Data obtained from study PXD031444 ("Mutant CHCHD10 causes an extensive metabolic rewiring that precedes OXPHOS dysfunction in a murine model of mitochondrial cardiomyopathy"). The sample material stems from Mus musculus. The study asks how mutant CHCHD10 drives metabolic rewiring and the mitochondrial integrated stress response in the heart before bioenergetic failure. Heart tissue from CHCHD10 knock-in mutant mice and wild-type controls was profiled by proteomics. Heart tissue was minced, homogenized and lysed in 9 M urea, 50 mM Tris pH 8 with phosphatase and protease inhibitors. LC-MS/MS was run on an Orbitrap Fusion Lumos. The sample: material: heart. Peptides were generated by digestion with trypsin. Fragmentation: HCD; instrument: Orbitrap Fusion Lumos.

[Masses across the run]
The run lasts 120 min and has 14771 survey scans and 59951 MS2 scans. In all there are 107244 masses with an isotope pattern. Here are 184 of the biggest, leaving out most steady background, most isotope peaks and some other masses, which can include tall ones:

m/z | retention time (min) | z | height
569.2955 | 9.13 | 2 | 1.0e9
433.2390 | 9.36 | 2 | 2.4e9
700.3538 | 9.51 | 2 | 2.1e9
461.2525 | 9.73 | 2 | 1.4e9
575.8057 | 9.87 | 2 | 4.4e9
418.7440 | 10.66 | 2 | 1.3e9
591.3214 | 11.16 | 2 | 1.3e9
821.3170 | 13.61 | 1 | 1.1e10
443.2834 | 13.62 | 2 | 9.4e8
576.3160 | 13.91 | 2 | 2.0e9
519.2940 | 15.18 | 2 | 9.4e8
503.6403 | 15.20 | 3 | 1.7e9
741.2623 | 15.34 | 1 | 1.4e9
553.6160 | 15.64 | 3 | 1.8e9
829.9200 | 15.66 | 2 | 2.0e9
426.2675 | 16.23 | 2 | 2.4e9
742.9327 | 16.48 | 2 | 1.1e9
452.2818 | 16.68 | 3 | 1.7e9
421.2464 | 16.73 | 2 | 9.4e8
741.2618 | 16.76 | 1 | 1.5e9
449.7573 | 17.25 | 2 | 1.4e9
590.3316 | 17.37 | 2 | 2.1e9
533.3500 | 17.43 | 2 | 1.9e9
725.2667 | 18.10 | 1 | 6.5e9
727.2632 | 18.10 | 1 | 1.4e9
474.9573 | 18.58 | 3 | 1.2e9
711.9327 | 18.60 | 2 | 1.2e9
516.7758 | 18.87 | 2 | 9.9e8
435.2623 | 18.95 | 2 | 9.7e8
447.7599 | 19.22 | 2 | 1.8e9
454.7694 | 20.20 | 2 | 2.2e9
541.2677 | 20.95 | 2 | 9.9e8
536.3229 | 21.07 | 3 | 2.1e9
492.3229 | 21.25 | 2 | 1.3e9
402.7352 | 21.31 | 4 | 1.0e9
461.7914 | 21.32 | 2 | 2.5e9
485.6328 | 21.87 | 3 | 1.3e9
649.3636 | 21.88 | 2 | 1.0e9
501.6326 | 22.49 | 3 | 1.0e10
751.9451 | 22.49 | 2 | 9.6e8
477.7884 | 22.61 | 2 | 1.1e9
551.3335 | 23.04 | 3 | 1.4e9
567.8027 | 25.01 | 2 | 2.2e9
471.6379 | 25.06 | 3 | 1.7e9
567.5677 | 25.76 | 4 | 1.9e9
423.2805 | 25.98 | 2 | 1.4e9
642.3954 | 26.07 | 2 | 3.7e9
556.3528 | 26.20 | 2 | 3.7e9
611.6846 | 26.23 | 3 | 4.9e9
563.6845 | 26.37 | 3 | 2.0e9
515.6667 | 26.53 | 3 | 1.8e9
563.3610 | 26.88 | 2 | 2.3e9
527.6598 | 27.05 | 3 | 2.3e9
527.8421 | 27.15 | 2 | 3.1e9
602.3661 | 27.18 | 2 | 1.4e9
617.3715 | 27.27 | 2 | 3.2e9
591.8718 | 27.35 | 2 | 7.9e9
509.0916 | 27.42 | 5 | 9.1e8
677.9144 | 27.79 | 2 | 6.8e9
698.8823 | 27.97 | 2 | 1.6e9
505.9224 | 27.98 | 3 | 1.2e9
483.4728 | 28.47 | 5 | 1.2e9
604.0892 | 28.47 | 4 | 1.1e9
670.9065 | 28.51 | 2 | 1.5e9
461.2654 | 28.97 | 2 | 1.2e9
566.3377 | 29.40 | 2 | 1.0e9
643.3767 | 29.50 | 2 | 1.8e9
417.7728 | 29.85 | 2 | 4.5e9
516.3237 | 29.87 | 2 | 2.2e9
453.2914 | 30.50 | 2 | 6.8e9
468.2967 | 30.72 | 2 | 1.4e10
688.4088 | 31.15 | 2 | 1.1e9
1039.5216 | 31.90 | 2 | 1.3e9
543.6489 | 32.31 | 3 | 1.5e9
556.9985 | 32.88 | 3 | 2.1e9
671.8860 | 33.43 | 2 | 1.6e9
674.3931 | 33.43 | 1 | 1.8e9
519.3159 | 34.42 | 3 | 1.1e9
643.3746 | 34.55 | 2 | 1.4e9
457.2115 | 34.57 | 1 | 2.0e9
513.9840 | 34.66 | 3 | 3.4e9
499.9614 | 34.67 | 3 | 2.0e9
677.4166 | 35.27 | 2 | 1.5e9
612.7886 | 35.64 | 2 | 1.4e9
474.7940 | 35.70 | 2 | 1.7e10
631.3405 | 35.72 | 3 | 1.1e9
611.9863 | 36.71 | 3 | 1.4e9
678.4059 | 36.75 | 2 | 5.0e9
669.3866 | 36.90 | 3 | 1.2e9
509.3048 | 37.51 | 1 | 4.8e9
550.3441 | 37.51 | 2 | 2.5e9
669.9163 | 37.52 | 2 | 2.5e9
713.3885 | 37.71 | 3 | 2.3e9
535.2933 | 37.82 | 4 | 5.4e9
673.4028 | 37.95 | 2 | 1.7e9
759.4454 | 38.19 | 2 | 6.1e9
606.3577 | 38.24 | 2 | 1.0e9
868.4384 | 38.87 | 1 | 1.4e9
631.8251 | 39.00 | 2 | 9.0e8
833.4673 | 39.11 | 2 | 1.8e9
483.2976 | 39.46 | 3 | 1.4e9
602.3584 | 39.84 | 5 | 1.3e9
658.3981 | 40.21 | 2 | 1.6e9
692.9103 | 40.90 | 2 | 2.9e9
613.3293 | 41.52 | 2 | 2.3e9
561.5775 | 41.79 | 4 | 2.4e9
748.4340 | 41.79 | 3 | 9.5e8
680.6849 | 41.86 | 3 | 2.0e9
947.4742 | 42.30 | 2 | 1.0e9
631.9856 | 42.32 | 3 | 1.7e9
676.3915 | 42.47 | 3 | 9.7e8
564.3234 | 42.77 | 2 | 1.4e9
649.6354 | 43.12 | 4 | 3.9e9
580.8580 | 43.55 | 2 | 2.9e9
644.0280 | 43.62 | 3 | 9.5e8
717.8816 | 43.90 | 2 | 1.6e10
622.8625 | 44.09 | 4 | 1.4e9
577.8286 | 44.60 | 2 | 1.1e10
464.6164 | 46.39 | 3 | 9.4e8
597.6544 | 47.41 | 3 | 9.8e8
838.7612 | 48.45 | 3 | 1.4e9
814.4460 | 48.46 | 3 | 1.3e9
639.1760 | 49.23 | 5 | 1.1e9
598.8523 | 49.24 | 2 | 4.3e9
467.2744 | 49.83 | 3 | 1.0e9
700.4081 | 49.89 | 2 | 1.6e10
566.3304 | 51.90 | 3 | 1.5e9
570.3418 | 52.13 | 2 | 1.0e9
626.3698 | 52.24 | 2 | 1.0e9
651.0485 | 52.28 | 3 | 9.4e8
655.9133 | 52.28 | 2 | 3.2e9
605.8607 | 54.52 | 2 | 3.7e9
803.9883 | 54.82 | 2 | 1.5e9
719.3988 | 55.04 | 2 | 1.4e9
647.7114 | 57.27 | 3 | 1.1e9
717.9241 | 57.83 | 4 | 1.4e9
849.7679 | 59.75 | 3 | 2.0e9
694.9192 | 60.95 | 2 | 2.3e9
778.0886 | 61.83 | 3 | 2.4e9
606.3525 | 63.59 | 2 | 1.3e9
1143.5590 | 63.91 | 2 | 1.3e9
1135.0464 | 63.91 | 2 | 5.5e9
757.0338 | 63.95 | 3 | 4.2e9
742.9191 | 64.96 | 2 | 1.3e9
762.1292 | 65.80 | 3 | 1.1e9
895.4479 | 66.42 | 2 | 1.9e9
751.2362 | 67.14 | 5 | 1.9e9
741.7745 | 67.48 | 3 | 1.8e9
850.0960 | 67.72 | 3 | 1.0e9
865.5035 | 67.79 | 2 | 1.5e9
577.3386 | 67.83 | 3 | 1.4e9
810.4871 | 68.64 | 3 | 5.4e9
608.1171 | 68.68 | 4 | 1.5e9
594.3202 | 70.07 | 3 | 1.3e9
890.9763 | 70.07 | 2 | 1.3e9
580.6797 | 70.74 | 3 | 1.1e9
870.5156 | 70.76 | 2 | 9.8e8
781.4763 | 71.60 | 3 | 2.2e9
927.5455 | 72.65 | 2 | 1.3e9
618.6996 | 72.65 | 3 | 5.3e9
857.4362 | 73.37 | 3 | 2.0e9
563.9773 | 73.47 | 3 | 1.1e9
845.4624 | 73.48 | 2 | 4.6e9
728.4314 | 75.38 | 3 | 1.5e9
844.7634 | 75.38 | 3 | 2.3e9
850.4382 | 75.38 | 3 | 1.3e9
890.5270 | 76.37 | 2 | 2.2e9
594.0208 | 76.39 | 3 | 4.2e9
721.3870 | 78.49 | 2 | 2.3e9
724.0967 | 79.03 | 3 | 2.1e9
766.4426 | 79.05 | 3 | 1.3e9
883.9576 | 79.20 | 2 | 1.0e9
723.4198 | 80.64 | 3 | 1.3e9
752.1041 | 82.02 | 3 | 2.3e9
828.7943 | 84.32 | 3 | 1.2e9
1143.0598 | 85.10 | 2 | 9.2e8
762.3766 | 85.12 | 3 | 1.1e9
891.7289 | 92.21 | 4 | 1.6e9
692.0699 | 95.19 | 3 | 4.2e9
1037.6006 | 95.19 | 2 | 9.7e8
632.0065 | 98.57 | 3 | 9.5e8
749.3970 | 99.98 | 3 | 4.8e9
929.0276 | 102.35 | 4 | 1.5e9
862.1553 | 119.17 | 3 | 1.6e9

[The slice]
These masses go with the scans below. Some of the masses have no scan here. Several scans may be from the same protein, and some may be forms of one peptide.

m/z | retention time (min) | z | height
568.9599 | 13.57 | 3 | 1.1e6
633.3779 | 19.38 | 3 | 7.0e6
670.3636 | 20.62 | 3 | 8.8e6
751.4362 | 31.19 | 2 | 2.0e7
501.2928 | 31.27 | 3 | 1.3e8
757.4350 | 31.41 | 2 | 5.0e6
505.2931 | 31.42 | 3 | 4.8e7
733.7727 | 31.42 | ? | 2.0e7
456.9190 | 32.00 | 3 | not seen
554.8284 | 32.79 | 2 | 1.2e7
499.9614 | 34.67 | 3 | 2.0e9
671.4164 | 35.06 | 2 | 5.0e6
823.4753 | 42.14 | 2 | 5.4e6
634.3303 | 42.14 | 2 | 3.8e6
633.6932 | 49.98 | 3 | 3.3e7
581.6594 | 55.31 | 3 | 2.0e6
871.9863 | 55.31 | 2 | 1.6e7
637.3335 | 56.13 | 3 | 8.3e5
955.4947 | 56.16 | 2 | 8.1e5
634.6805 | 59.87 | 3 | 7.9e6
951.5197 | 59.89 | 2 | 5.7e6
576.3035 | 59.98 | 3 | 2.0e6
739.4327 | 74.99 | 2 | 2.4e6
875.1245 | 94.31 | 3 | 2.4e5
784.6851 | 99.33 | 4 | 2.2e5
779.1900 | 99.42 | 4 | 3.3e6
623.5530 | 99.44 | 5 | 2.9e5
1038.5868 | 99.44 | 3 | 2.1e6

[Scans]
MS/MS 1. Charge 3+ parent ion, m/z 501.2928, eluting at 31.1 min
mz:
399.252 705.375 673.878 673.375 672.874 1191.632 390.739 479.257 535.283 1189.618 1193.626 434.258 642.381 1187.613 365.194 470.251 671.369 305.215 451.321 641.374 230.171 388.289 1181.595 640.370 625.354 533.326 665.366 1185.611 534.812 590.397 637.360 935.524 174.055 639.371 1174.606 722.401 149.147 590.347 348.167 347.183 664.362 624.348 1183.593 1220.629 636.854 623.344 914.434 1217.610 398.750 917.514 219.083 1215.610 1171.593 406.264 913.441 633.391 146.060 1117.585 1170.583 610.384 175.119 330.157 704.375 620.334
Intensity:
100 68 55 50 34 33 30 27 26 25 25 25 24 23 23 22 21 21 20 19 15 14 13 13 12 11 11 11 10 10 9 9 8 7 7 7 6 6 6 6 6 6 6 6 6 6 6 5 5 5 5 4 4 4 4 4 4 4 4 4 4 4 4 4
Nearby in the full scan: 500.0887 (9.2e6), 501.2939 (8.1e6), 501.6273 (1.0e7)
What it could be:
* [+304.2071]-EVGDW[+3.9949]RK[+304.2071] (prob. 0.90)
From: Troponin I, cardiac muscle (Tnni3, P48787) (or a close relative)
Interpreted peaks: {"451.321": "y1 +K[+304.2071]", "399.252": "y3^2 +W[+3.9949]R", "534.812": "y6^2 +VGD", "434.258": "b1 +[+304.2071]-E", "533.326": "b2 +V", "590.347": "b3 +G", "705.375": "b4 +D", "590.397": "y2-NH3", "390.739": "y3-NH3^2", "406.264": "a1", "305.215": "cleaved tag"}

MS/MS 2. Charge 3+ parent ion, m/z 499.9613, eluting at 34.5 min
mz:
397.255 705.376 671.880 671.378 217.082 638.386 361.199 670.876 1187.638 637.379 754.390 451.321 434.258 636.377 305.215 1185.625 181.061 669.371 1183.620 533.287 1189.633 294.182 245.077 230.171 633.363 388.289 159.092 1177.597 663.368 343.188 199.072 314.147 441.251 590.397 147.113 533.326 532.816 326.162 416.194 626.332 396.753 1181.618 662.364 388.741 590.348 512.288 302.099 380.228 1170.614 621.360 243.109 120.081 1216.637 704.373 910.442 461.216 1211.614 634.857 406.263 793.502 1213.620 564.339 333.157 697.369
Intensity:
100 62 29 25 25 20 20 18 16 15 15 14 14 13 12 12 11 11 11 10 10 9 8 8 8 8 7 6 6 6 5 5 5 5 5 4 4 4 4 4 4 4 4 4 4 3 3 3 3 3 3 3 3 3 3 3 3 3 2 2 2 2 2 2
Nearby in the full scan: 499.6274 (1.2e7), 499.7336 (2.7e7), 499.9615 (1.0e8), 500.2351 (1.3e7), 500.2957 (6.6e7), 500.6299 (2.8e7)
Against scan 1, the neutral mass is about 3.99 Da lighter. Recurring here: scan 1's b1, b2, b3, b4 and y1. Moved by the same mass, divided by the ion's charge: that scan's y3^2 to 397.255, y6^2 to 532.816.
What it could be:
* [+304.2071]-EVGDWRK[+304.2071] (prob. 0.95)
From: Troponin I, cardiac muscle (Tnni3, P48787) (or a close relative)
Interpreted peaks: {"451.321": "y1 +K[+304.2071]", "793.502": "y3 +WR", "397.255": "y3^2", "532.816": "y6^2 +VGD", "434.258": "b1 +[+304.2071]-E", "533.326": "b2 +V", "590.348": "b3 +G", "705.376": "b4 +D", "590.397": "y2-NH3", "388.741": "y3-NH3^2", "406.263": "a1", "159.092": "immonium W", "305.215": "cleaved tag"}

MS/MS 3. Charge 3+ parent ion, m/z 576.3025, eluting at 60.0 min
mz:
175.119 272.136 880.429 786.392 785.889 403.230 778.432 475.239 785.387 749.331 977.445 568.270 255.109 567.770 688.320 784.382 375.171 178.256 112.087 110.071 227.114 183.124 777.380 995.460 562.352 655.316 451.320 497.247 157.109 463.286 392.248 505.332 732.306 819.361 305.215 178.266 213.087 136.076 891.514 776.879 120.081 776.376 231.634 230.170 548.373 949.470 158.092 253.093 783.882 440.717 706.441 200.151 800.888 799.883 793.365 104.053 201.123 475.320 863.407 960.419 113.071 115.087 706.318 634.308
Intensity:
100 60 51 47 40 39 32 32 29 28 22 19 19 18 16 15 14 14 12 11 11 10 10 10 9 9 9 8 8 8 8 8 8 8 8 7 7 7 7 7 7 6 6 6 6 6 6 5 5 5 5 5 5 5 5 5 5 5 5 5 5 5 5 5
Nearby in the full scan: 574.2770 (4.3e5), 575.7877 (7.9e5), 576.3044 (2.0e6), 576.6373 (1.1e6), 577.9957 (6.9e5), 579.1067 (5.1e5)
What it could be:
* [+304.2071]-SLGTDLMNEMRR (prob. 0.99)
From: Integrin beta-1 (Itgb1, P09055)
Interpreted peaks: {"175.119": "y1 +R", "231.634": "y3^2 +MR", "949.470": "y7", "475.239": "y7^2", "392.248": "b1 +[+304.2071]-S", "505.332": "b2 +L", "562.352": "b3 +G", "778.432": "b5 +TD", "891.514": "b6 +L", "157.109": "y1-H2O", "158.092": "y1-NH3", "688.320": "y5-NH3", "819.361": "y6-NH3", "104.053": "immonium M", "112.087": "immonium R-NH3", "305.215": "cleaved tag"}

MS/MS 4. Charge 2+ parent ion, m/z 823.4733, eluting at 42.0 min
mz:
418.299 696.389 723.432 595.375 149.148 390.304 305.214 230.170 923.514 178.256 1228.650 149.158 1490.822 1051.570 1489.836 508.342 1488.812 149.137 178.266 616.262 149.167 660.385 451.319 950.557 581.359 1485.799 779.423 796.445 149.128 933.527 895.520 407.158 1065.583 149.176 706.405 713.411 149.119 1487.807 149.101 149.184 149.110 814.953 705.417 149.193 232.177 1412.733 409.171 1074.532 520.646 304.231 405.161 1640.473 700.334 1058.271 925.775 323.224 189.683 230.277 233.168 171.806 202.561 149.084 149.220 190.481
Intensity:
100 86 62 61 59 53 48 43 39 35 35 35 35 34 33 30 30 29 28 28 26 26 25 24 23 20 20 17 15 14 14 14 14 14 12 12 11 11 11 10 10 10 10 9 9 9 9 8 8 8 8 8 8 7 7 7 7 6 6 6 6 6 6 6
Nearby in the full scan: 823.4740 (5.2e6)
What it could be:
* [+304.2071]-IYDQVQSGK[+304.2071] (prob. 0.99)
From: Peroxisomal acyl-coenzyme A oxidase 1 (Acox1, Q9R0H0)
Interpreted peaks: {"451.319": "y1 +K[+304.2071]", "508.342": "y2 +G", "595.375": "y3 +S", "723.432": "y4 +Q", "950.557": "y6 +QV", "1065.583": "y7 +D", "1228.650": "y8 +Y", "418.299": "b1 +[+304.2071]-I", "581.359": "b2 +Y", "696.389": "b3 +D", "923.514": "b5 +QV", "1051.570": "b6 +Q", "705.417": "y4-H2O", "706.405": "y4-NH3", "933.527": "y6-NH3", "390.304": "a1", "895.520": "a5", "814.953": "parent-NH3^2", "407.158": "internal YDQ", "305.214": "cleaved tag"}

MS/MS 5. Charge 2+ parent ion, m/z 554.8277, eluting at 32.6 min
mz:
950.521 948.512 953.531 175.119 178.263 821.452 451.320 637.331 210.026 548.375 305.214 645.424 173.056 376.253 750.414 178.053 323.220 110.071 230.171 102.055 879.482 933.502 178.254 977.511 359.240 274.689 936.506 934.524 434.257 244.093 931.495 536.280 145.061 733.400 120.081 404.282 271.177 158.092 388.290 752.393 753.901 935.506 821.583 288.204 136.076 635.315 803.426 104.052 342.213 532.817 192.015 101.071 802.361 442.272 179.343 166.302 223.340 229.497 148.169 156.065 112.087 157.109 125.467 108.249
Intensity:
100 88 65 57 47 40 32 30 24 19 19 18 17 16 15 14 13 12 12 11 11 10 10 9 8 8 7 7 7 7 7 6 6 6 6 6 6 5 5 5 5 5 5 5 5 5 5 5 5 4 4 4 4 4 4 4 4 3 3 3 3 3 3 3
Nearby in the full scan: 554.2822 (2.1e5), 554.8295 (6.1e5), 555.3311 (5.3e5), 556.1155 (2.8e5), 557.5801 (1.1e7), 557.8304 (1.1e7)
What it could be:
* [+304.2071]-AC[+57.0215]TIAIR (prob. 0.99)
From: Peroxisomal acyl-coenzyme A oxidase 1 (Acox1, Q9R0H0)
Interpreted peaks: {"175.119": "y1 +R", "288.204": "y2 +I", "359.240": "y3 +A", "733.400": "y6 +C[+57.0215]TI", "376.253": "b1 +[+304.2071]-A", "536.280": "b2 +C[+57.0215]", "637.331": "b3 +T", "750.414": "b4 +I", "821.452": "b5 +A", "934.524": "b6 +I", "157.109": "y1-H2O", "158.092": "y1-NH3", "271.177": "y2-NH3", "342.213": "y3-NH3", "112.087": "immonium R-NH3", "305.214": "cleaved tag"}

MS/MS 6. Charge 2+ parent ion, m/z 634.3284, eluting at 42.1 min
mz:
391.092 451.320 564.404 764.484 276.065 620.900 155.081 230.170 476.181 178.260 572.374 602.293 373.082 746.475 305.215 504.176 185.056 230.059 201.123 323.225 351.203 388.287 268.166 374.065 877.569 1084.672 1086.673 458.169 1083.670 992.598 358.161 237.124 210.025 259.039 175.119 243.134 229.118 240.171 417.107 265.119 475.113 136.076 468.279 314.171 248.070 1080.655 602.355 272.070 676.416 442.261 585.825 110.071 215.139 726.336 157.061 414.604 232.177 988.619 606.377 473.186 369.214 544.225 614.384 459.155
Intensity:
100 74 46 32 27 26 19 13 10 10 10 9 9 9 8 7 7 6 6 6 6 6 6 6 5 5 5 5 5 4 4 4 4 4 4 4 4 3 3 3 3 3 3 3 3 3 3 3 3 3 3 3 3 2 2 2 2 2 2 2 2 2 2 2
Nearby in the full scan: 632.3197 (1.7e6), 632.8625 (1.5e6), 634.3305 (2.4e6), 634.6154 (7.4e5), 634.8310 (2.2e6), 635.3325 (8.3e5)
What it could be:
* C[+57.0215]DDLEALK[+304.2071] (prob. 0.98)
From: Integrin beta-1 (Itgb1, P09055)
Interpreted peaks: {"451.320": "y1 +K[+304.2071]", "564.404": "y2 +L", "764.484": "y4 +EA", "877.569": "y5 +L", "992.598": "y6 +D", "276.065": "b2 +C[+57.0215]D", "391.092": "b3 +D", "504.176": "b4 +L", "746.475": "y4-H2O", "373.082": "b3-H2O", "248.070": "a2", "476.181": "a4", "201.123": "internal DL-CO", "215.139": "internal LE-CO", "229.118": "internal DL", "243.134": "internal LE", "314.171": "internal LEA", "358.161": "internal DLE", "473.186": "internal DDLE", "305.215": "cleaved tag"}

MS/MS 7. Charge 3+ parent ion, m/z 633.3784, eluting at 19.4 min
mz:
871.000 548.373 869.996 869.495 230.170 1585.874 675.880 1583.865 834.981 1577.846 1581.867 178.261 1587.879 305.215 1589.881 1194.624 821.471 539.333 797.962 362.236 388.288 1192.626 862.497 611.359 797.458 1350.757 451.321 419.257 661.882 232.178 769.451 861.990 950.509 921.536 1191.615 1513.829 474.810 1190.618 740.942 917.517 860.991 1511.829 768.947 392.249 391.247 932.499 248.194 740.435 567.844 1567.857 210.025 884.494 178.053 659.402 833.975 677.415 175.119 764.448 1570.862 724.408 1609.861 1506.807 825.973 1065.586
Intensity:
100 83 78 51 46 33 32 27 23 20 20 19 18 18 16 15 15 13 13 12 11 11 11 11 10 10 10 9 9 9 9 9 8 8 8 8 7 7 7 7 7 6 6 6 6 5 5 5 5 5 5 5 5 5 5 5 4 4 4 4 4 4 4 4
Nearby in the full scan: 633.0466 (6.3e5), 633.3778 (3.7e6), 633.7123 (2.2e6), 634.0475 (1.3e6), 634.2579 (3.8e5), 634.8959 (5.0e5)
What it could be:
* [+304.2071]-GGPK[+304.2071]EGSEPK[+304.2071] (prob. 0.99)
From: Calpastatin (Cast, P51125)
Interpreted peaks: {"451.321": "y1 +K[+304.2071]", "548.373": "y2 +P", "677.415": "y3 +E", "764.448": "y4 +S", "821.471": "y5 +G", "950.509": "y6 +E", "740.435": "y8^2 +PK[+304.2071]", "768.947": "y9^2 +G", "362.236": "b1 +[+304.2071]-G", "419.257": "b2 +G", "474.810": "b4^2 +PK[+304.2071]", "539.333": "b5^2 +E", "567.844": "b6^2 +G", "611.359": "b7^2 +S", "1350.757": "b8 +E", "675.880": "b8^2", "724.408": "b9^2 +P", "659.402": "y3-H2O", "932.499": "y6-H2O", "305.215": "cleaved tag", "740.942": "y8^2 iso1", "769.451": "y9^2 iso1"}

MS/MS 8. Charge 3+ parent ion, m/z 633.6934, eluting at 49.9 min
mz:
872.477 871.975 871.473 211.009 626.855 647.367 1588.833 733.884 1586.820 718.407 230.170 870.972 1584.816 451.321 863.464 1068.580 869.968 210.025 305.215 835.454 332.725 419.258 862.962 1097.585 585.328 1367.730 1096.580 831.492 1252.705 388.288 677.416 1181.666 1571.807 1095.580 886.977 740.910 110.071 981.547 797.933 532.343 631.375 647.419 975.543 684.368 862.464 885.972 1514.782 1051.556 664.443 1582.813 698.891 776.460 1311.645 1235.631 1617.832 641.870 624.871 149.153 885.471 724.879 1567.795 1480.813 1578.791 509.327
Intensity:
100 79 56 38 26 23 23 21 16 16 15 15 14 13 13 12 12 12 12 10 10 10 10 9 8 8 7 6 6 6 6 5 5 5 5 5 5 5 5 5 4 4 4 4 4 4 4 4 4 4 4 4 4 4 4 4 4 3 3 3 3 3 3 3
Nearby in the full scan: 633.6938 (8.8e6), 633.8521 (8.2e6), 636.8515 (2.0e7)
What it could be:
* [+304.2071]-NIDALSGMEGRK[+304.2071] (prob. 0.99)
From: Troponin I, cardiac muscle (Tnni3, P48787)
Interpreted peaks: {"451.321": "y1 +K[+304.2071]", "664.443": "y3 +GR", "332.725": "y3^2", "981.547": "y6 +GME", "1068.580": "y7 +S", "1181.666": "y8 +L", "1252.705": "y9 +A", "626.855": "y9^2", "1367.730": "y10 +D", "684.368": "y10^2", "1480.813": "y11 +I", "740.910": "y11^2", "419.258": "b1 +[+304.2071]-N", "532.343": "b2 +I", "647.367": "b3 +D", "718.407": "b4 +A", "831.492": "b5 +L", "975.543": "b7 +SG", "1235.631": "b9 +ME", "724.879": "b11^2 +GR", "647.419": "y3-NH3", "776.460": "y4-NH3", "1051.556": "y7-NH3", "305.215": "cleaved tag"}

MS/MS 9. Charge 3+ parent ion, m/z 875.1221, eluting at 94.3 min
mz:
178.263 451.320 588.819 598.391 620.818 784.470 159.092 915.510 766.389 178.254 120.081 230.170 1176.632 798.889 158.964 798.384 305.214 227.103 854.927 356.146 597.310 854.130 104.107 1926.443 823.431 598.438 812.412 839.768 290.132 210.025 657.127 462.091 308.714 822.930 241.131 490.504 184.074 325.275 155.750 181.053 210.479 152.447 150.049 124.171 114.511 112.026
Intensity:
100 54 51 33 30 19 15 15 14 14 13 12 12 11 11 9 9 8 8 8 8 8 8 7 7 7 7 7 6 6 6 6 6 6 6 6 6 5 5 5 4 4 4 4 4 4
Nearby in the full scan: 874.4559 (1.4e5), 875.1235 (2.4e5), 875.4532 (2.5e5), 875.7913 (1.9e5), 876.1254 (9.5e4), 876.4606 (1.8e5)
What it could be:
* [+304.2071]-M[+15.9949]REFGIADPEEIMWFK[+304.2071] (prob. 0.90)
From: Peroxisomal acyl-coenzyme A oxidase 1 (Acox1, Q9R0H0)
Interpreted peaks: {"451.320": "y1 +K[+304.2071]", "598.391": "y2 +F", "784.470": "y3 +W", "915.510": "y4 +M", "620.818": "b8^2", "798.384": "b11^2 +PEE", "854.927": "b12^2 +I", "1176.632": "b8-CH4SO", "356.146": "internal PEE", "120.081": "immonium F", "159.092": "immonium W", "305.214": "cleaved tag", "798.889": "b11^2 iso1"}

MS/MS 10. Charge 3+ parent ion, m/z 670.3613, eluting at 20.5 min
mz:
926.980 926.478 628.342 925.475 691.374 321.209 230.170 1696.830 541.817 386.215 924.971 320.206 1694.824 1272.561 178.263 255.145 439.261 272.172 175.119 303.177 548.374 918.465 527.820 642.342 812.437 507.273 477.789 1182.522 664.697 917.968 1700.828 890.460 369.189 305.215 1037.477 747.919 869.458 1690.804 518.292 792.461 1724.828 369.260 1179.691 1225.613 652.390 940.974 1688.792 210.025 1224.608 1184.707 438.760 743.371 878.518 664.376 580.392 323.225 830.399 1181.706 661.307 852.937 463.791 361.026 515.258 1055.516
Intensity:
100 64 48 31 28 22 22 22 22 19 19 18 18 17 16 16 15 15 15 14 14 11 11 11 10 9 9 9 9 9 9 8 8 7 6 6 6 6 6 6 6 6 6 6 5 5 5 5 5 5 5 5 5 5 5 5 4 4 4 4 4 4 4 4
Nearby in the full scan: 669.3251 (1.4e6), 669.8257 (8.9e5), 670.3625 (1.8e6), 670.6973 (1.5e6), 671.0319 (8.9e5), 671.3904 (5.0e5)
What it could be:
* [+304.2071]-K[+304.2071]GC[+57.0215]QPSDIENPR (prob. 0.99)
From: Integrin beta-1 (Itgb1, P09055)
Interpreted peaks: {"175.119": "y1 +R", "272.172": "y2 +P", "386.215": "y3 +N", "515.258": "y4 +E", "628.342": "y5 +I", "743.371": "y6 +D", "830.399": "y7 +S", "1055.516": "y9 +QP", "1272.561": "y11 +GC[+57.0215]", "369.260": "b1^2 +[+304.2071]-K[+304.2071]", "477.789": "b3^2 +GC[+57.0215]", "541.817": "b4^2 +Q", "1179.691": "b5 +P", "691.374": "b7^2 +SD", "747.919": "b8^2 +I", "812.437": "b9^2 +E", "869.458": "b10^2 +N", "255.145": "y2-NH3", "369.189": "y3-NH3", "305.215": "cleaved tag"}

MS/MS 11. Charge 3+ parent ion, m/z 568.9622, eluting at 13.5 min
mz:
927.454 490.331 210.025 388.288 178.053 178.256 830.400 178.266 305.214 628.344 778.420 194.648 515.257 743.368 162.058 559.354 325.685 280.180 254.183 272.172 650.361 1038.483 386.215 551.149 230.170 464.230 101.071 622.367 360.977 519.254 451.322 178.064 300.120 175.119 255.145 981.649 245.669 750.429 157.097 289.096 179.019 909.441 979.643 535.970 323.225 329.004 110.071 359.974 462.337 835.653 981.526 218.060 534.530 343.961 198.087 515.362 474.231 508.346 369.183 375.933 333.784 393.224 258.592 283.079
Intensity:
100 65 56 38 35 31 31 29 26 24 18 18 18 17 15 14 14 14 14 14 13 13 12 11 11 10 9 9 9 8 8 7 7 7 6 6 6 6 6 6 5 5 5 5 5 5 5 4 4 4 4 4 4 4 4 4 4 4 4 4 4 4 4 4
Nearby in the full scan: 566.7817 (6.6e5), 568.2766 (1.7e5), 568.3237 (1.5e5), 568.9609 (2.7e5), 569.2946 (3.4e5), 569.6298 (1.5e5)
Relative to scan 10, this peptide measures about 304.20 Da lighter. Shared peaks include scan 10's y1, y2, y3, y4, y5, y6 and y7. Moved by the same mass, divided by the ion's charge: scan 10's b3^2 to 325.685.
What it could be:
* K[+304.2071]GC[+57.0215]QPSDIENPR (prob. 0.98)
From: Integrin beta-1 (Itgb1, P09055)
Interpreted peaks: {"175.119": "y1 +R", "272.172": "y2 +P", "386.215": "y3 +N", "515.257": "y4 +E", "628.344": "y5 +I", "743.368": "y6 +D", "830.400": "y7 +S", "927.454": "y8 +P", "464.230": "y8^2", "490.331": "b2 +K[+304.2071]G", "245.669": "b2^2", "650.361": "b3 +C[+57.0215]", "325.685": "b3^2", "778.420": "b4 +Q", "255.145": "y2-NH3", "909.441": "y8-H2O", "1038.483": "y9-NH3", "519.254": "y9-H2O^2", "462.337": "a2", "622.367": "a3", "750.429": "a4", "218.060": "internal GC[+57.0215]", "289.096": "internal C[+57.0215]Q", "300.120": "internal PSD", "101.071": "immonium Q", "305.214": "cleaved tag"}

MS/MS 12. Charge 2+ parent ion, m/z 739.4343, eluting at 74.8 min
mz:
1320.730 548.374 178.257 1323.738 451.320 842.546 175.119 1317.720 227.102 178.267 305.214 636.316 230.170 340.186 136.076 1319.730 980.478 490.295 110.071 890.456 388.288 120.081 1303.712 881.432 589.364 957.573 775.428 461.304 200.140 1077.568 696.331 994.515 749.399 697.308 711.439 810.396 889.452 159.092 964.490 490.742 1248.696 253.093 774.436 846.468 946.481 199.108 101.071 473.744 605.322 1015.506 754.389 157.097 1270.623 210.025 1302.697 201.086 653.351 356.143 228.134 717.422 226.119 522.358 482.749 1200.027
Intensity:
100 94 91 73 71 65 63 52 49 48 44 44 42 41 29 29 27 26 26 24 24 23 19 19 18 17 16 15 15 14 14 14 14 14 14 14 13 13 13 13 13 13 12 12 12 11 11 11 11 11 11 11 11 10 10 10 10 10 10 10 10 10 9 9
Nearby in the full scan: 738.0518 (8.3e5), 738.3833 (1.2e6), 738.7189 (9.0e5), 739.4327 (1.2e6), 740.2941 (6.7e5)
What it could be:
* [+304.2071]-SEDLQSLLLR (prob. 0.99)
From: Caspase-9 (Casp9, Q8C3Q9)
Interpreted peaks: {"175.119": "y1 +R", "842.546": "y7", "957.573": "y8 +D", "636.316": "b3 +[+304.2071]-SED", "749.399": "b4 +L", "964.490": "b6 +QS", "1077.568": "b7 +L", "946.481": "b6-H2O", "101.071": "immonium Q", "305.214": "cleaved tag"}

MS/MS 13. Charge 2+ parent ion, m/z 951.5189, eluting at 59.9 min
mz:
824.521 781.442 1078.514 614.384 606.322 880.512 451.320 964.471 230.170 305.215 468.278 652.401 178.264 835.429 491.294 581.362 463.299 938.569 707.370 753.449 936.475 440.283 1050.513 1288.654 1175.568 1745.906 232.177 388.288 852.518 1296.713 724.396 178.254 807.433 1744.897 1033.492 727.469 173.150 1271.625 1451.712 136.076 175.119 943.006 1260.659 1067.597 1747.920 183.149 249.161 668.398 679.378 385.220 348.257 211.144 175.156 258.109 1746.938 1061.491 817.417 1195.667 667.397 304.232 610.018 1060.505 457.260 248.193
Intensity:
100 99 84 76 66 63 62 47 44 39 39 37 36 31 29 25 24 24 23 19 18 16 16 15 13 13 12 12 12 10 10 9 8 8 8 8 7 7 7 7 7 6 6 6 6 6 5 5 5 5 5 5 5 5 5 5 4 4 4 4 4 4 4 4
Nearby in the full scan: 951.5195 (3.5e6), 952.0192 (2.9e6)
What it could be:
* [+304.2071]-WDTQENPIYK[+304.2071] (prob. 0.99)
From: a variant or close relative of Integrin beta-1 (Itgb1, P09055)
Interpreted peaks: {"451.320": "y1 +K[+304.2071]", "614.384": "y2 +Y", "727.469": "y3 +I", "824.521": "y4 +P", "938.569": "y5 +N", "1195.667": "y7 +QE", "1296.713": "y8 +T", "491.294": "b1 +[+304.2071]-W", "606.322": "b2 +D", "707.370": "b3 +T", "835.429": "b4 +Q", "964.471": "b5 +E", "1078.514": "b6 +N", "1175.568": "b7 +P", "1288.654": "b8 +I", "1451.712": "b9 +Y", "817.417": "b4-H2O", "1060.505": "b6-H2O", "1061.491": "b6-NH3", "1271.625": "b8-NH3", "463.299": "a1", "679.378": "a3", "807.433": "a4", "936.475": "a5", "1050.513": "a6", "1260.659": "a8", "943.006": "parent-NH3^2", "183.149": "internal PI-CO", "211.144": "internal PI", "258.109": "internal QE", "136.076": "immonium Y", "305.215": "cleaved tag"}

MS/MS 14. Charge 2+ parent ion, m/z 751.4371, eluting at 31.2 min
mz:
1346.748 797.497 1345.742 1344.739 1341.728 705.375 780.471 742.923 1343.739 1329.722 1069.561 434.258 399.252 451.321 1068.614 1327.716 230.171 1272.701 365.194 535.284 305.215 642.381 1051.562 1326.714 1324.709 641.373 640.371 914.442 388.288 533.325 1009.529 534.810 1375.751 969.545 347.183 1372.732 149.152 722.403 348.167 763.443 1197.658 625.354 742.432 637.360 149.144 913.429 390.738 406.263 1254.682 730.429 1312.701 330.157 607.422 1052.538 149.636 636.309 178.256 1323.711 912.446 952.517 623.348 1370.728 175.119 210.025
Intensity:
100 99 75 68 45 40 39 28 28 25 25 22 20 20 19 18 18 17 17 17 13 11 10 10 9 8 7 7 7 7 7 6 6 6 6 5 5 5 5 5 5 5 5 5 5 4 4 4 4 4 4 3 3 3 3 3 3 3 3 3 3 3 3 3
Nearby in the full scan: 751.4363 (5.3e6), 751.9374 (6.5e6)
The same neutral mass as scan 1, in a different charge state and at about the same time. The peaks in common include scan 1's b1, b2, b4, y1 and y6^2.
What it could be:
* [+304.2071]-EVGDW[+3.9949]RK[+304.2071] (prob. 0.90)
From: Troponin I, cardiac muscle (Tnni3, P48787) (or a close relative)
Interpreted peaks: {"451.321": "y1 +K[+304.2071]", "607.422": "y2 +R", "797.497": "y3 +W[+3.9949]", "969.545": "y5 +GD", "1068.614": "y6 +V", "534.810": "y6^2", "434.258": "b1 +[+304.2071]-E", "533.325": "b2 +V", "705.375": "b4 +GD", "780.471": "y3-NH3", "952.517": "y5-NH3", "406.263": "a1", "742.432": "parent-H2O^2", "742.923": "parent-NH3^2", "305.215": "cleaved tag"}

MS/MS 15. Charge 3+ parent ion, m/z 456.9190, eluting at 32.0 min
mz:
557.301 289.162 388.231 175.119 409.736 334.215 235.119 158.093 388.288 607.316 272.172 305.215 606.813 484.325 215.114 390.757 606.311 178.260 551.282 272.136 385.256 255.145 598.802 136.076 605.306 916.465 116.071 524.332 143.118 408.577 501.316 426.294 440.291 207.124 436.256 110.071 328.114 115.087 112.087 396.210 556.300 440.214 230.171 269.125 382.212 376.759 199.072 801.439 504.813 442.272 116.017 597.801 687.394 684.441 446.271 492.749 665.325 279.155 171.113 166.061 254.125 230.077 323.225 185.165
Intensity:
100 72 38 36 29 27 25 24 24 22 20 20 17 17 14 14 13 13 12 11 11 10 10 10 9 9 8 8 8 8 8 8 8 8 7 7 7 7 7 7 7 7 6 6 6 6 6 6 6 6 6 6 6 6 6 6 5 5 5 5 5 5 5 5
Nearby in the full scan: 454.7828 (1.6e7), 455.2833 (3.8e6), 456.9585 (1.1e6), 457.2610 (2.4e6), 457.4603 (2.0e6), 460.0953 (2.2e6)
What it could be:
* [+304.2071]-MDNYRIPR (prob. 0.99)
From: Peroxisomal acyl-coenzyme A oxidase 1 (Acox1, Q9R0H0)
Interpreted peaks: {"175.119": "y1 +R", "272.172": "y2 +P", "385.256": "y3 +I", "409.736": "y6^2 +NYR", "436.256": "b1 +[+304.2071]-M", "551.282": "b2 +D", "665.325": "b3 +N", "492.749": "b5^2 +YR", "158.093": "y1-NH3", "255.145": "y2-NH3", "524.332": "y4-NH3", "687.394": "y5-NH3", "801.439": "y6-NH3", "916.465": "y7-NH3", "112.087": "immonium R-NH3", "136.076": "immonium Y", "305.215": "cleaved tag"}

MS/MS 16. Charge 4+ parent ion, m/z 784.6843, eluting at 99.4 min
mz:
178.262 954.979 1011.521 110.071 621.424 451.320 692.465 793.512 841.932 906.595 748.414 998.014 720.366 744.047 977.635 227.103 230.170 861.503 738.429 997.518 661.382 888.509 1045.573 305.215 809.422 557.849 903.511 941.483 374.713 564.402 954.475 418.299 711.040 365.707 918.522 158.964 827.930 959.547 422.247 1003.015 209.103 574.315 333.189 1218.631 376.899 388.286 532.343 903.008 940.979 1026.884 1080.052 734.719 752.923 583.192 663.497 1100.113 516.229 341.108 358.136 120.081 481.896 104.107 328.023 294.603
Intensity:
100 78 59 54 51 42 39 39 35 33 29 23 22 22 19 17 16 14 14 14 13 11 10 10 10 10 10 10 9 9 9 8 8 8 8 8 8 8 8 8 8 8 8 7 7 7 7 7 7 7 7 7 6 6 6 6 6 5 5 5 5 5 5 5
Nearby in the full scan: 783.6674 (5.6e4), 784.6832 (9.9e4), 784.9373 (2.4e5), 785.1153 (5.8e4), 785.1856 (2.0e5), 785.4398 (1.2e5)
What it could be:
* [+304.2071]-INESIGQGDLSELPELHALTAGLK[+304.2071] with a sodium ion in place of a proton (+21.982 Da); the site is not settled (prob. 0.90)
From: Peroxisomal acyl-coenzyme A oxidase 1 (Acox1, Q9R0H0)
Interpreted peaks: {"451.320": "y1 +K[+304.2071]", "564.402": "y2 +L", "621.424": "y3 +G", "692.465": "y4 +A", "793.512": "y5 +T", "906.595": "y6 +L", "977.635": "y7 +A", "557.849": "y8^2 +H", "903.008": "y14^2", "959.547": "y15^2 +L", "1045.573": "y17^2 +GD", "418.299": "b1 +[+304.2071]-I", "532.343": "b2 +N", "661.382": "b3 +E", "748.414": "b4 +S", "861.503": "b5 +I", "918.522": "b6 +G", "1218.631": "b9 +QGD", "1080.052": "b17^2", "358.136": "internal GQGD", "110.071": "immonium H", "305.215": "cleaved tag", "903.511": "y14^2 iso1"}

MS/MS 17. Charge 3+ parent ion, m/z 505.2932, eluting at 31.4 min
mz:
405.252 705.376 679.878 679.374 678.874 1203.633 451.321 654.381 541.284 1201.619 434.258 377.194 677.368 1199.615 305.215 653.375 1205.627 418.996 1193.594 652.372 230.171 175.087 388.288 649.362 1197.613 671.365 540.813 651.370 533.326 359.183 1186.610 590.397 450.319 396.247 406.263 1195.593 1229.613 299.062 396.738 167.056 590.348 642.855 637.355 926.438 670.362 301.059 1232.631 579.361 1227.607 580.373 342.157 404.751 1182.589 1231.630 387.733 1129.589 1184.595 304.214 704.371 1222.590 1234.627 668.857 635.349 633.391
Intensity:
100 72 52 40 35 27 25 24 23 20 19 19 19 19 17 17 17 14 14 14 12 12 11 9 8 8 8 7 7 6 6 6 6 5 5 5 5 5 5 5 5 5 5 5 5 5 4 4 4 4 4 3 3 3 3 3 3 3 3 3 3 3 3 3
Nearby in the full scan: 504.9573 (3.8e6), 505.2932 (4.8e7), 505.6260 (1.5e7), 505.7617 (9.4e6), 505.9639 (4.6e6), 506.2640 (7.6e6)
Compared with scan 2, the neutral mass is about 16.00 Da heavier. Recurring here: that scan's b1, b2, b3, b4 and y1. Moved by the same mass, divided by the ion's charge: scan 2's y3^2 to 405.252, y6^2 to 540.813.
What it could be:
* [+304.2071]-EVGDW[+15.9949]RK[+304.2071] (prob. 0.90)
From: Troponin I, cardiac muscle (Tnni3, P48787) (or a close relative)
Interpreted peaks: {"451.321": "y1 +K[+304.2071]", "304.214": "y2^2 +R", "405.252": "y3^2 +W[+15.9949]", "540.813": "y6^2 +VGD", "434.258": "b1 +[+304.2071]-E", "533.326": "b2 +V", "590.348": "b3 +G", "705.376": "b4 +D", "590.397": "y2-NH3", "396.738": "y3-NH3^2", "406.263": "a1", "305.215": "cleaved tag"}

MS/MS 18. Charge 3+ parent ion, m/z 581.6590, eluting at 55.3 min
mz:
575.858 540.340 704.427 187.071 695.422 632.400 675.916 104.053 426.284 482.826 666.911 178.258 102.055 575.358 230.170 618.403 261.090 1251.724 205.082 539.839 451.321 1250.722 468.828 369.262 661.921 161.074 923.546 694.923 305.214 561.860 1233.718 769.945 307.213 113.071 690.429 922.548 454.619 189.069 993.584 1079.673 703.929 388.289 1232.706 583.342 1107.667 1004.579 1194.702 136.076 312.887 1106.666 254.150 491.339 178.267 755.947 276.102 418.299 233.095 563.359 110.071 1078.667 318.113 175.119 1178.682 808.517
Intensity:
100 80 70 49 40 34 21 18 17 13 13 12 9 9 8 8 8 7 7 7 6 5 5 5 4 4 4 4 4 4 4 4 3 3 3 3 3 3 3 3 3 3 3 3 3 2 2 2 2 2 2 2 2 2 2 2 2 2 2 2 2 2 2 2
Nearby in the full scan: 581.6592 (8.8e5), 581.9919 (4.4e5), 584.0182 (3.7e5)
What it could be:
* [+304.2071]-K[+304.2071]NIDALSGMEG (prob. 0.99)
From: Troponin I, cardiac muscle (Tnni3, P48787)
Interpreted peaks: {"205.082": "y2 +EG", "369.262": "b1^2 +[+304.2071]-K[+304.2071]", "426.284": "b2^2 +N", "482.826": "b3^2 +I", "1079.673": "b4 +D", "540.340": "b4^2", "575.858": "b5^2 +A", "632.400": "b6^2 +L", "675.916": "b7^2 +S", "704.427": "b8^2 +G", "769.945": "b9^2 +M", "187.071": "y2-H2O", "318.113": "y3-H2O", "666.911": "b7-H2O^2", "695.422": "b8-H2O^2", "161.074": "internal GM-CO", "189.069": "internal GM", "233.095": "internal ME-CO", "261.090": "internal ME", "276.102": "internal SGM", "102.055": "immonium E", "104.053": "immonium M", "305.214": "cleaved tag"}

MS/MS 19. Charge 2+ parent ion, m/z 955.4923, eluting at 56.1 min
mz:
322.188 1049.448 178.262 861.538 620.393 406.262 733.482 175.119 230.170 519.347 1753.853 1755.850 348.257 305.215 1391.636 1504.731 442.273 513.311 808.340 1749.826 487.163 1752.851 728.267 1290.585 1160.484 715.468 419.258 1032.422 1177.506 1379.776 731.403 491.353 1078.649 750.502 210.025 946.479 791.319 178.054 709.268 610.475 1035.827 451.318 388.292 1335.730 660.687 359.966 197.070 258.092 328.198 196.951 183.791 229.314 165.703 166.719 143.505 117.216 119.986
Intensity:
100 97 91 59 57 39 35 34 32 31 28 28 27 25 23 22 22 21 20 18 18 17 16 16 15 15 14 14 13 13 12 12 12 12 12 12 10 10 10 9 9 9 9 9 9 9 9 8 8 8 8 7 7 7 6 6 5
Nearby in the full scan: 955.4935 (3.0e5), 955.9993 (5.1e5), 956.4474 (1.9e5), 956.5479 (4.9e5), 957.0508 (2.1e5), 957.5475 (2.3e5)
What it could be:
* [+304.2071]-TITLQPGSPC[+57.0215]NDFR (prob. 0.99)
From: Disintegrin and metalloproteinase domain-containing protein 10 (Adam10, O35598)
Interpreted peaks: {"175.119": "y1 +R", "322.188": "y2 +F", "808.340": "y6", "1049.448": "y9 +PGS", "1177.506": "y10 +Q", "1290.585": "y11 +L", "1391.636": "y12 +T", "1504.731": "y13 +I", "406.262": "b1 +[+304.2071]-T", "519.347": "b2 +I", "620.393": "b3 +T", "733.482": "b4 +L", "861.538": "b5 +Q", "791.319": "y6-NH3", "1032.422": "y9-NH3", "1160.484": "y10-NH3", "715.468": "b4-H2O", "491.353": "a2", "946.479": "parent-H2O^2", "258.092": "internal PC[+57.0215]", "487.163": "internal PC[+57.0215]ND", "305.215": "cleaved tag"}

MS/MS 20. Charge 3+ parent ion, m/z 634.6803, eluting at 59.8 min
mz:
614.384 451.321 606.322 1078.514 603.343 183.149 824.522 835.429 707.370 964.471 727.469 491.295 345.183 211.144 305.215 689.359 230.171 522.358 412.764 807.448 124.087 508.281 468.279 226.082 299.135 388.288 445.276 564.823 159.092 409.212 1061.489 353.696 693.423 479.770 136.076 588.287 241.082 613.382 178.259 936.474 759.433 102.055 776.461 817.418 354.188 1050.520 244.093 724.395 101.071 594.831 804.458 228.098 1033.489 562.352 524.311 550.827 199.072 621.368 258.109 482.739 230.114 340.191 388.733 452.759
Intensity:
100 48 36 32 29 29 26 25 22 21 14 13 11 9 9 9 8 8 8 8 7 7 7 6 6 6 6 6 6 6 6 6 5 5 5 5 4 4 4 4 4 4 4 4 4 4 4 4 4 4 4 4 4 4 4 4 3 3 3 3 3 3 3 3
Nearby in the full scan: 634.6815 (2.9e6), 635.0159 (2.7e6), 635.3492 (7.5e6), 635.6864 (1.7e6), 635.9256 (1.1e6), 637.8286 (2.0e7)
Same neutral mass as scan 13, in a different charge state and at about the same time. Recurring here: that scan's b3, b4, b5, b6, y1, y2, y3 and y4.
What it could be:
* [+304.2071]-WDTQENPIYK[+304.2071] (prob. 0.99)
From: a variant or close relative of Integrin beta-1 (Itgb1, P09055)
Interpreted peaks: {"451.321": "y1 +K[+304.2071]", "614.384": "y2 +Y", "727.469": "y3 +I", "824.522": "y4 +P", "412.764": "y4^2", "491.295": "b1 +[+304.2071]-W", "606.322": "b2 +D", "707.370": "b3 +T", "835.429": "b4 +Q", "964.471": "b5 +E", "1078.514": "b6 +N", "689.359": "b3-H2O", "817.418": "b4-H2O", "1061.489": "b6-NH3", "936.474": "a5", "1050.520": "a6", "183.149": "internal PI-CO", "211.144": "internal PI", "226.082": "internal EN-H2O", "230.114": "internal TQ", "244.093": "internal EN", "258.109": "internal QE", "101.071": "immonium Q", "102.055": "immonium E", "136.076": "immonium Y", "159.092": "immonium W", "305.215": "cleaved tag"}

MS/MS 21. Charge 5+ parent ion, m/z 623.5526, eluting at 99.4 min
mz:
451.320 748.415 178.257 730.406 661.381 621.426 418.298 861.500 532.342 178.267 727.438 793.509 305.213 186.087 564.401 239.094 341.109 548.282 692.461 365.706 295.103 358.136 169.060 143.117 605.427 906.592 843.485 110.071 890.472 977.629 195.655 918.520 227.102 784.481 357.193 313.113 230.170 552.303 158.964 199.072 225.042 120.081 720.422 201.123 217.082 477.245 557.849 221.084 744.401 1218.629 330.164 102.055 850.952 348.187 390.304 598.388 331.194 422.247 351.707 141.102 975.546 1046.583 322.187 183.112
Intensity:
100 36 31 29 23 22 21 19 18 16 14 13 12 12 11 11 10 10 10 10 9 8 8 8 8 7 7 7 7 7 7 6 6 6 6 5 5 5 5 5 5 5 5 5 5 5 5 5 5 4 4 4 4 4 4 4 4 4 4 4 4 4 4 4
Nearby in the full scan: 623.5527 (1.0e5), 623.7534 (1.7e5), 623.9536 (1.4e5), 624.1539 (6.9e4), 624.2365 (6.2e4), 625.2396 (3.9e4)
Against scan 16, the neutral mass is about 21.98 Da lighter. Shared peaks include scan 16's y1, y2, y3, y4, y5, y6, y7 and y8^2.
What it could be:
* [+304.2071]-INESIGQGDLSELPELHALTAGLK[+304.2071] (prob. 0.99)
From: Peroxisomal acyl-coenzyme A oxidase 1 (Acox1, Q9R0H0)
Interpreted peaks: {"451.320": "y1 +K[+304.2071]", "564.401": "y2 +L", "621.426": "y3 +G", "692.461": "y4 +A", "793.509": "y5 +T", "906.592": "y6 +L", "977.629": "y7 +A", "557.849": "y8^2 +H", "727.438": "y11^2 +PEL", "418.298": "b1 +[+304.2071]-I", "532.342": "b2 +N", "661.381": "b3 +E", "748.415": "b4 +S", "861.500": "b5 +I", "918.520": "b6 +G", "1046.583": "b7 +Q", "1218.629": "b9 +GD", "730.406": "b4-H2O", "843.485": "b5-H2O", "390.304": "a1", "720.422": "a4", "183.112": "internal SI-H2O", "186.087": "internal GQ", "199.072": "internal ES-H2O", "201.123": "internal SI", "217.082": "internal ES", "227.102": "internal PE", "322.187": "internal LHA", "330.164": "internal ESI", "358.136": "internal GQGD", "477.245": "internal PELH", "548.282": "internal PELHA", "102.055": "immonium E", "110.071": "immonium H", "305.213": "cleaved tag"}

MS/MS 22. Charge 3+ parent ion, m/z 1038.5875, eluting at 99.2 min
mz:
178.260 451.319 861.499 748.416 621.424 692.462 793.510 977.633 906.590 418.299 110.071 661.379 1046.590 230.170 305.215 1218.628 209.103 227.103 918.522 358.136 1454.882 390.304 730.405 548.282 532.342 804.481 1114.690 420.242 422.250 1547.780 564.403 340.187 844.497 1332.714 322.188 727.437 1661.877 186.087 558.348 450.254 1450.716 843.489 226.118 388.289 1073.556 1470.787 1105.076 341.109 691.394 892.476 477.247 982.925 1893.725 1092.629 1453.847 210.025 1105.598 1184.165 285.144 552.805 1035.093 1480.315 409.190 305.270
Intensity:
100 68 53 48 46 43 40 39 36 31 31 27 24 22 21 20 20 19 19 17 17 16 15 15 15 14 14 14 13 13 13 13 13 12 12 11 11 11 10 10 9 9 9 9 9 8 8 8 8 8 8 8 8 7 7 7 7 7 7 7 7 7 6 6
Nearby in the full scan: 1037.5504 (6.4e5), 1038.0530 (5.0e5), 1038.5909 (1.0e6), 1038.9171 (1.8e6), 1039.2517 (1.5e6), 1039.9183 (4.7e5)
The same neutral mass as scan 21, in a different charge state and at about the same time. Recurring here: scan 21's y1, y2, y3, y4, y5, y6, y7 and y11^2.
What it could be:
* [+304.2071]-INESIGQGDLSELPELHALTAGLK[+304.2071] (prob. 0.99)
From: Peroxisomal acyl-coenzyme A oxidase 1 (Acox1, Q9R0H0)
Interpreted peaks: {"451.319": "y1 +K[+304.2071]", "564.403": "y2 +L", "621.424": "y3 +G", "692.462": "y4 +A", "793.510": "y5 +T", "906.590": "y6 +L", "977.633": "y7 +A", "1114.690": "y8 +H", "727.437": "y11^2 +PEL", "418.299": "b1 +[+304.2071]-I", "532.342": "b2 +N", "661.379": "b3 +E", "748.416": "b4 +S", "861.499": "b5 +I", "918.522": "b6 +G", "1046.590": "b7 +Q", "1218.628": "b9 +GD", "1547.780": "b12 +LSE", "730.405": "b4-H2O", "843.489": "b5-H2O", "390.304": "a1", "186.087": "internal GQ", "209.103": "internal HA", "227.103": "internal PE", "322.188": "internal LHA", "340.187": "internal ELP", "358.136": "internal GQGD", "477.247": "internal PELH", "548.282": "internal PELHA", "110.071": "immonium H", "305.215": "cleaved tag"}

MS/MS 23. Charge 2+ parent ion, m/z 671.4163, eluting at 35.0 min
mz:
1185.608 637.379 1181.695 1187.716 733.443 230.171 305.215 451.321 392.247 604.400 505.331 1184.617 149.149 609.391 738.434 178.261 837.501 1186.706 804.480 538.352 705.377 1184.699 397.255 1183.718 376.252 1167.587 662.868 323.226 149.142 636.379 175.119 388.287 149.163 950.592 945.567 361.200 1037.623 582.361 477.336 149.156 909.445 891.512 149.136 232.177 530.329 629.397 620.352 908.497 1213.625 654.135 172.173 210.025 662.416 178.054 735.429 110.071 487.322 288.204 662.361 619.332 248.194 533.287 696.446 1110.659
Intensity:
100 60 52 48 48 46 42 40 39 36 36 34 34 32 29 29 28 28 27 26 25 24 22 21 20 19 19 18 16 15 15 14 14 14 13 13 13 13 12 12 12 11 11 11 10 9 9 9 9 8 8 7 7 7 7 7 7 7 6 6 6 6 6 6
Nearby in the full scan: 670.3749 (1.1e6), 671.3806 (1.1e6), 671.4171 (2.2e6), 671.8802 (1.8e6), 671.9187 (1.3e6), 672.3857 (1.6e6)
What it could be:
* [+304.2071]-SIVEASK[+304.2071] (prob. 0.99)
From: RING-type E3 ubiquitin transferase (Trim63, F8VPZ1)
Interpreted peaks: {"451.321": "y1 +K[+304.2071]", "538.352": "y2 +S", "609.391": "y3 +A", "738.434": "y4 +E", "837.501": "y5 +V", "950.592": "y6 +I", "392.247": "b1 +[+304.2071]-S", "505.331": "b2 +I", "604.400": "b3 +V", "733.443": "b4 +E", "804.480": "b5 +A", "891.512": "b6 +S", "487.322": "b2-H2O", "477.336": "a2", "662.416": "parent-H2O^2", "305.215": "cleaved tag"}

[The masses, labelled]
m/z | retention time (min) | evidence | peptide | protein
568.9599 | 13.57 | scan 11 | K[+304.2071]GC[+57.0215]QPSDIENPR | Itgb1
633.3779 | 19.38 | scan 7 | [+304.2071]-GGPK[+304.2071]EGSEPK[+304.2071] | Cast
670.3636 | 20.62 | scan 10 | [+304.2071]-K[+304.2071]GC[+57.0215]QPSDIENPR | Itgb1
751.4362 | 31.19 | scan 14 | [+304.2071]-EVGDW[+3.9949]RK[+304.2071] | Tnni3 (or a close relative)
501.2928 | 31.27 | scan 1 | [+304.2071]-EVGDW[+3.9949]RK[+304.2071] | Tnni3 (or a close relative)
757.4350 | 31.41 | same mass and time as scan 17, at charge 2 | [+304.2071]-EVGDW[+15.9949]RK[+304.2071] | Tnni3 (or a close relative)
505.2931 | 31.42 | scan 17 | [+304.2071]-EVGDW[+15.9949]RK[+304.2071] | Tnni3 (or a close relative)
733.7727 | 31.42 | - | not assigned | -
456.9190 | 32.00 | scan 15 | [+304.2071]-MDNYRIPR | Acox1
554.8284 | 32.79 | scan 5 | [+304.2071]-AC[+57.0215]TIAIR | Acox1
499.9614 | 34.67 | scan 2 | [+304.2071]-EVGDWRK[+304.2071] | Tnni3 (or a close relative)
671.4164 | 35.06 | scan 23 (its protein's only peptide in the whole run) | [+304.2071]-SIVEASK[+304.2071] | Trim63 (rests on one peptide)
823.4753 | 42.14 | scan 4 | [+304.2071]-IYDQVQSGK[+304.2071] | Acox1
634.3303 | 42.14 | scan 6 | C[+57.0215]DDLEALK[+304.2071] | Itgb1
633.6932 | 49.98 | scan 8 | [+304.2071]-NIDALSGMEGRK[+304.2071] | Tnni3
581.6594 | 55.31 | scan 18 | [+304.2071]-K[+304.2071]NIDALSGMEG | Tnni3
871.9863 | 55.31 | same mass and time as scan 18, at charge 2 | [+304.2071]-K[+304.2071]NIDALSGMEG | Tnni3
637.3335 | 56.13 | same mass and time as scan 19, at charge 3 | [+304.2071]-TITLQPGSPC[+57.0215]NDFR | Adam10
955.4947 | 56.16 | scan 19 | [+304.2071]-TITLQPGSPC[+57.0215]NDFR | Adam10
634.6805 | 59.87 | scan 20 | [+304.2071]-WDTQENPIYK[+304.2071] | a variant or close relative of Itgb1
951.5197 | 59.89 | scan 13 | [+304.2071]-WDTQENPIYK[+304.2071] | a variant or close relative of Itgb1
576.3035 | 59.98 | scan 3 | [+304.2071]-SLGTDLMNEMRR | Itgb1
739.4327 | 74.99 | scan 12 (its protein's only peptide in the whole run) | [+304.2071]-SEDLQSLLLR | Casp9 (rests on one peptide)
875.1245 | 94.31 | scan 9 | [+304.2071]-M[+15.9949]REFGIADPEEIMWFK[+304.2071] | Acox1
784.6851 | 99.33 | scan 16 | [+304.2071]-INESIGQGDLSELPELHALTAGLK[+304.2071] and a sodium ion in place of a proton (+21.982 Da), position not fixed by the fragments | Acox1
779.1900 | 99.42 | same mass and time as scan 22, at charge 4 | [+304.2071]-INESIGQGDLSELPELHALTAGLK[+304.2071] | Acox1
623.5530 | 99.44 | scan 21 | [+304.2071]-INESIGQGDLSELPELHALTAGLK[+304.2071] | Acox1
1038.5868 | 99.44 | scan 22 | [+304.2071]-INESIGQGDLSELPELHALTAGLK[+304.2071] | Acox1

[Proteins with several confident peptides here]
- Scans 1, 2, 8, 14, 17 and 18: 3 peptides of Troponin I, cardiac muscle (Tnni3, P48787). These scans cover residues 188-206 of its 211 residues. 1 of the peptides could also come from a close relative.
- Scans 3, 6, 10, 11, 13 and 20: 4 peptides of Integrin beta-1 (Itgb1, P09055) or of its close relatives.
- Scans 4, 5, 9, 15, 16, 21 and 22: 5 peptides of Peroxisomal acyl-coenzyme A oxidase 1 (Acox1, Q9R0H0). These scans cover residues 74-89, 242-249, 296-302, 355-378 and 438-446 of its 661 residues.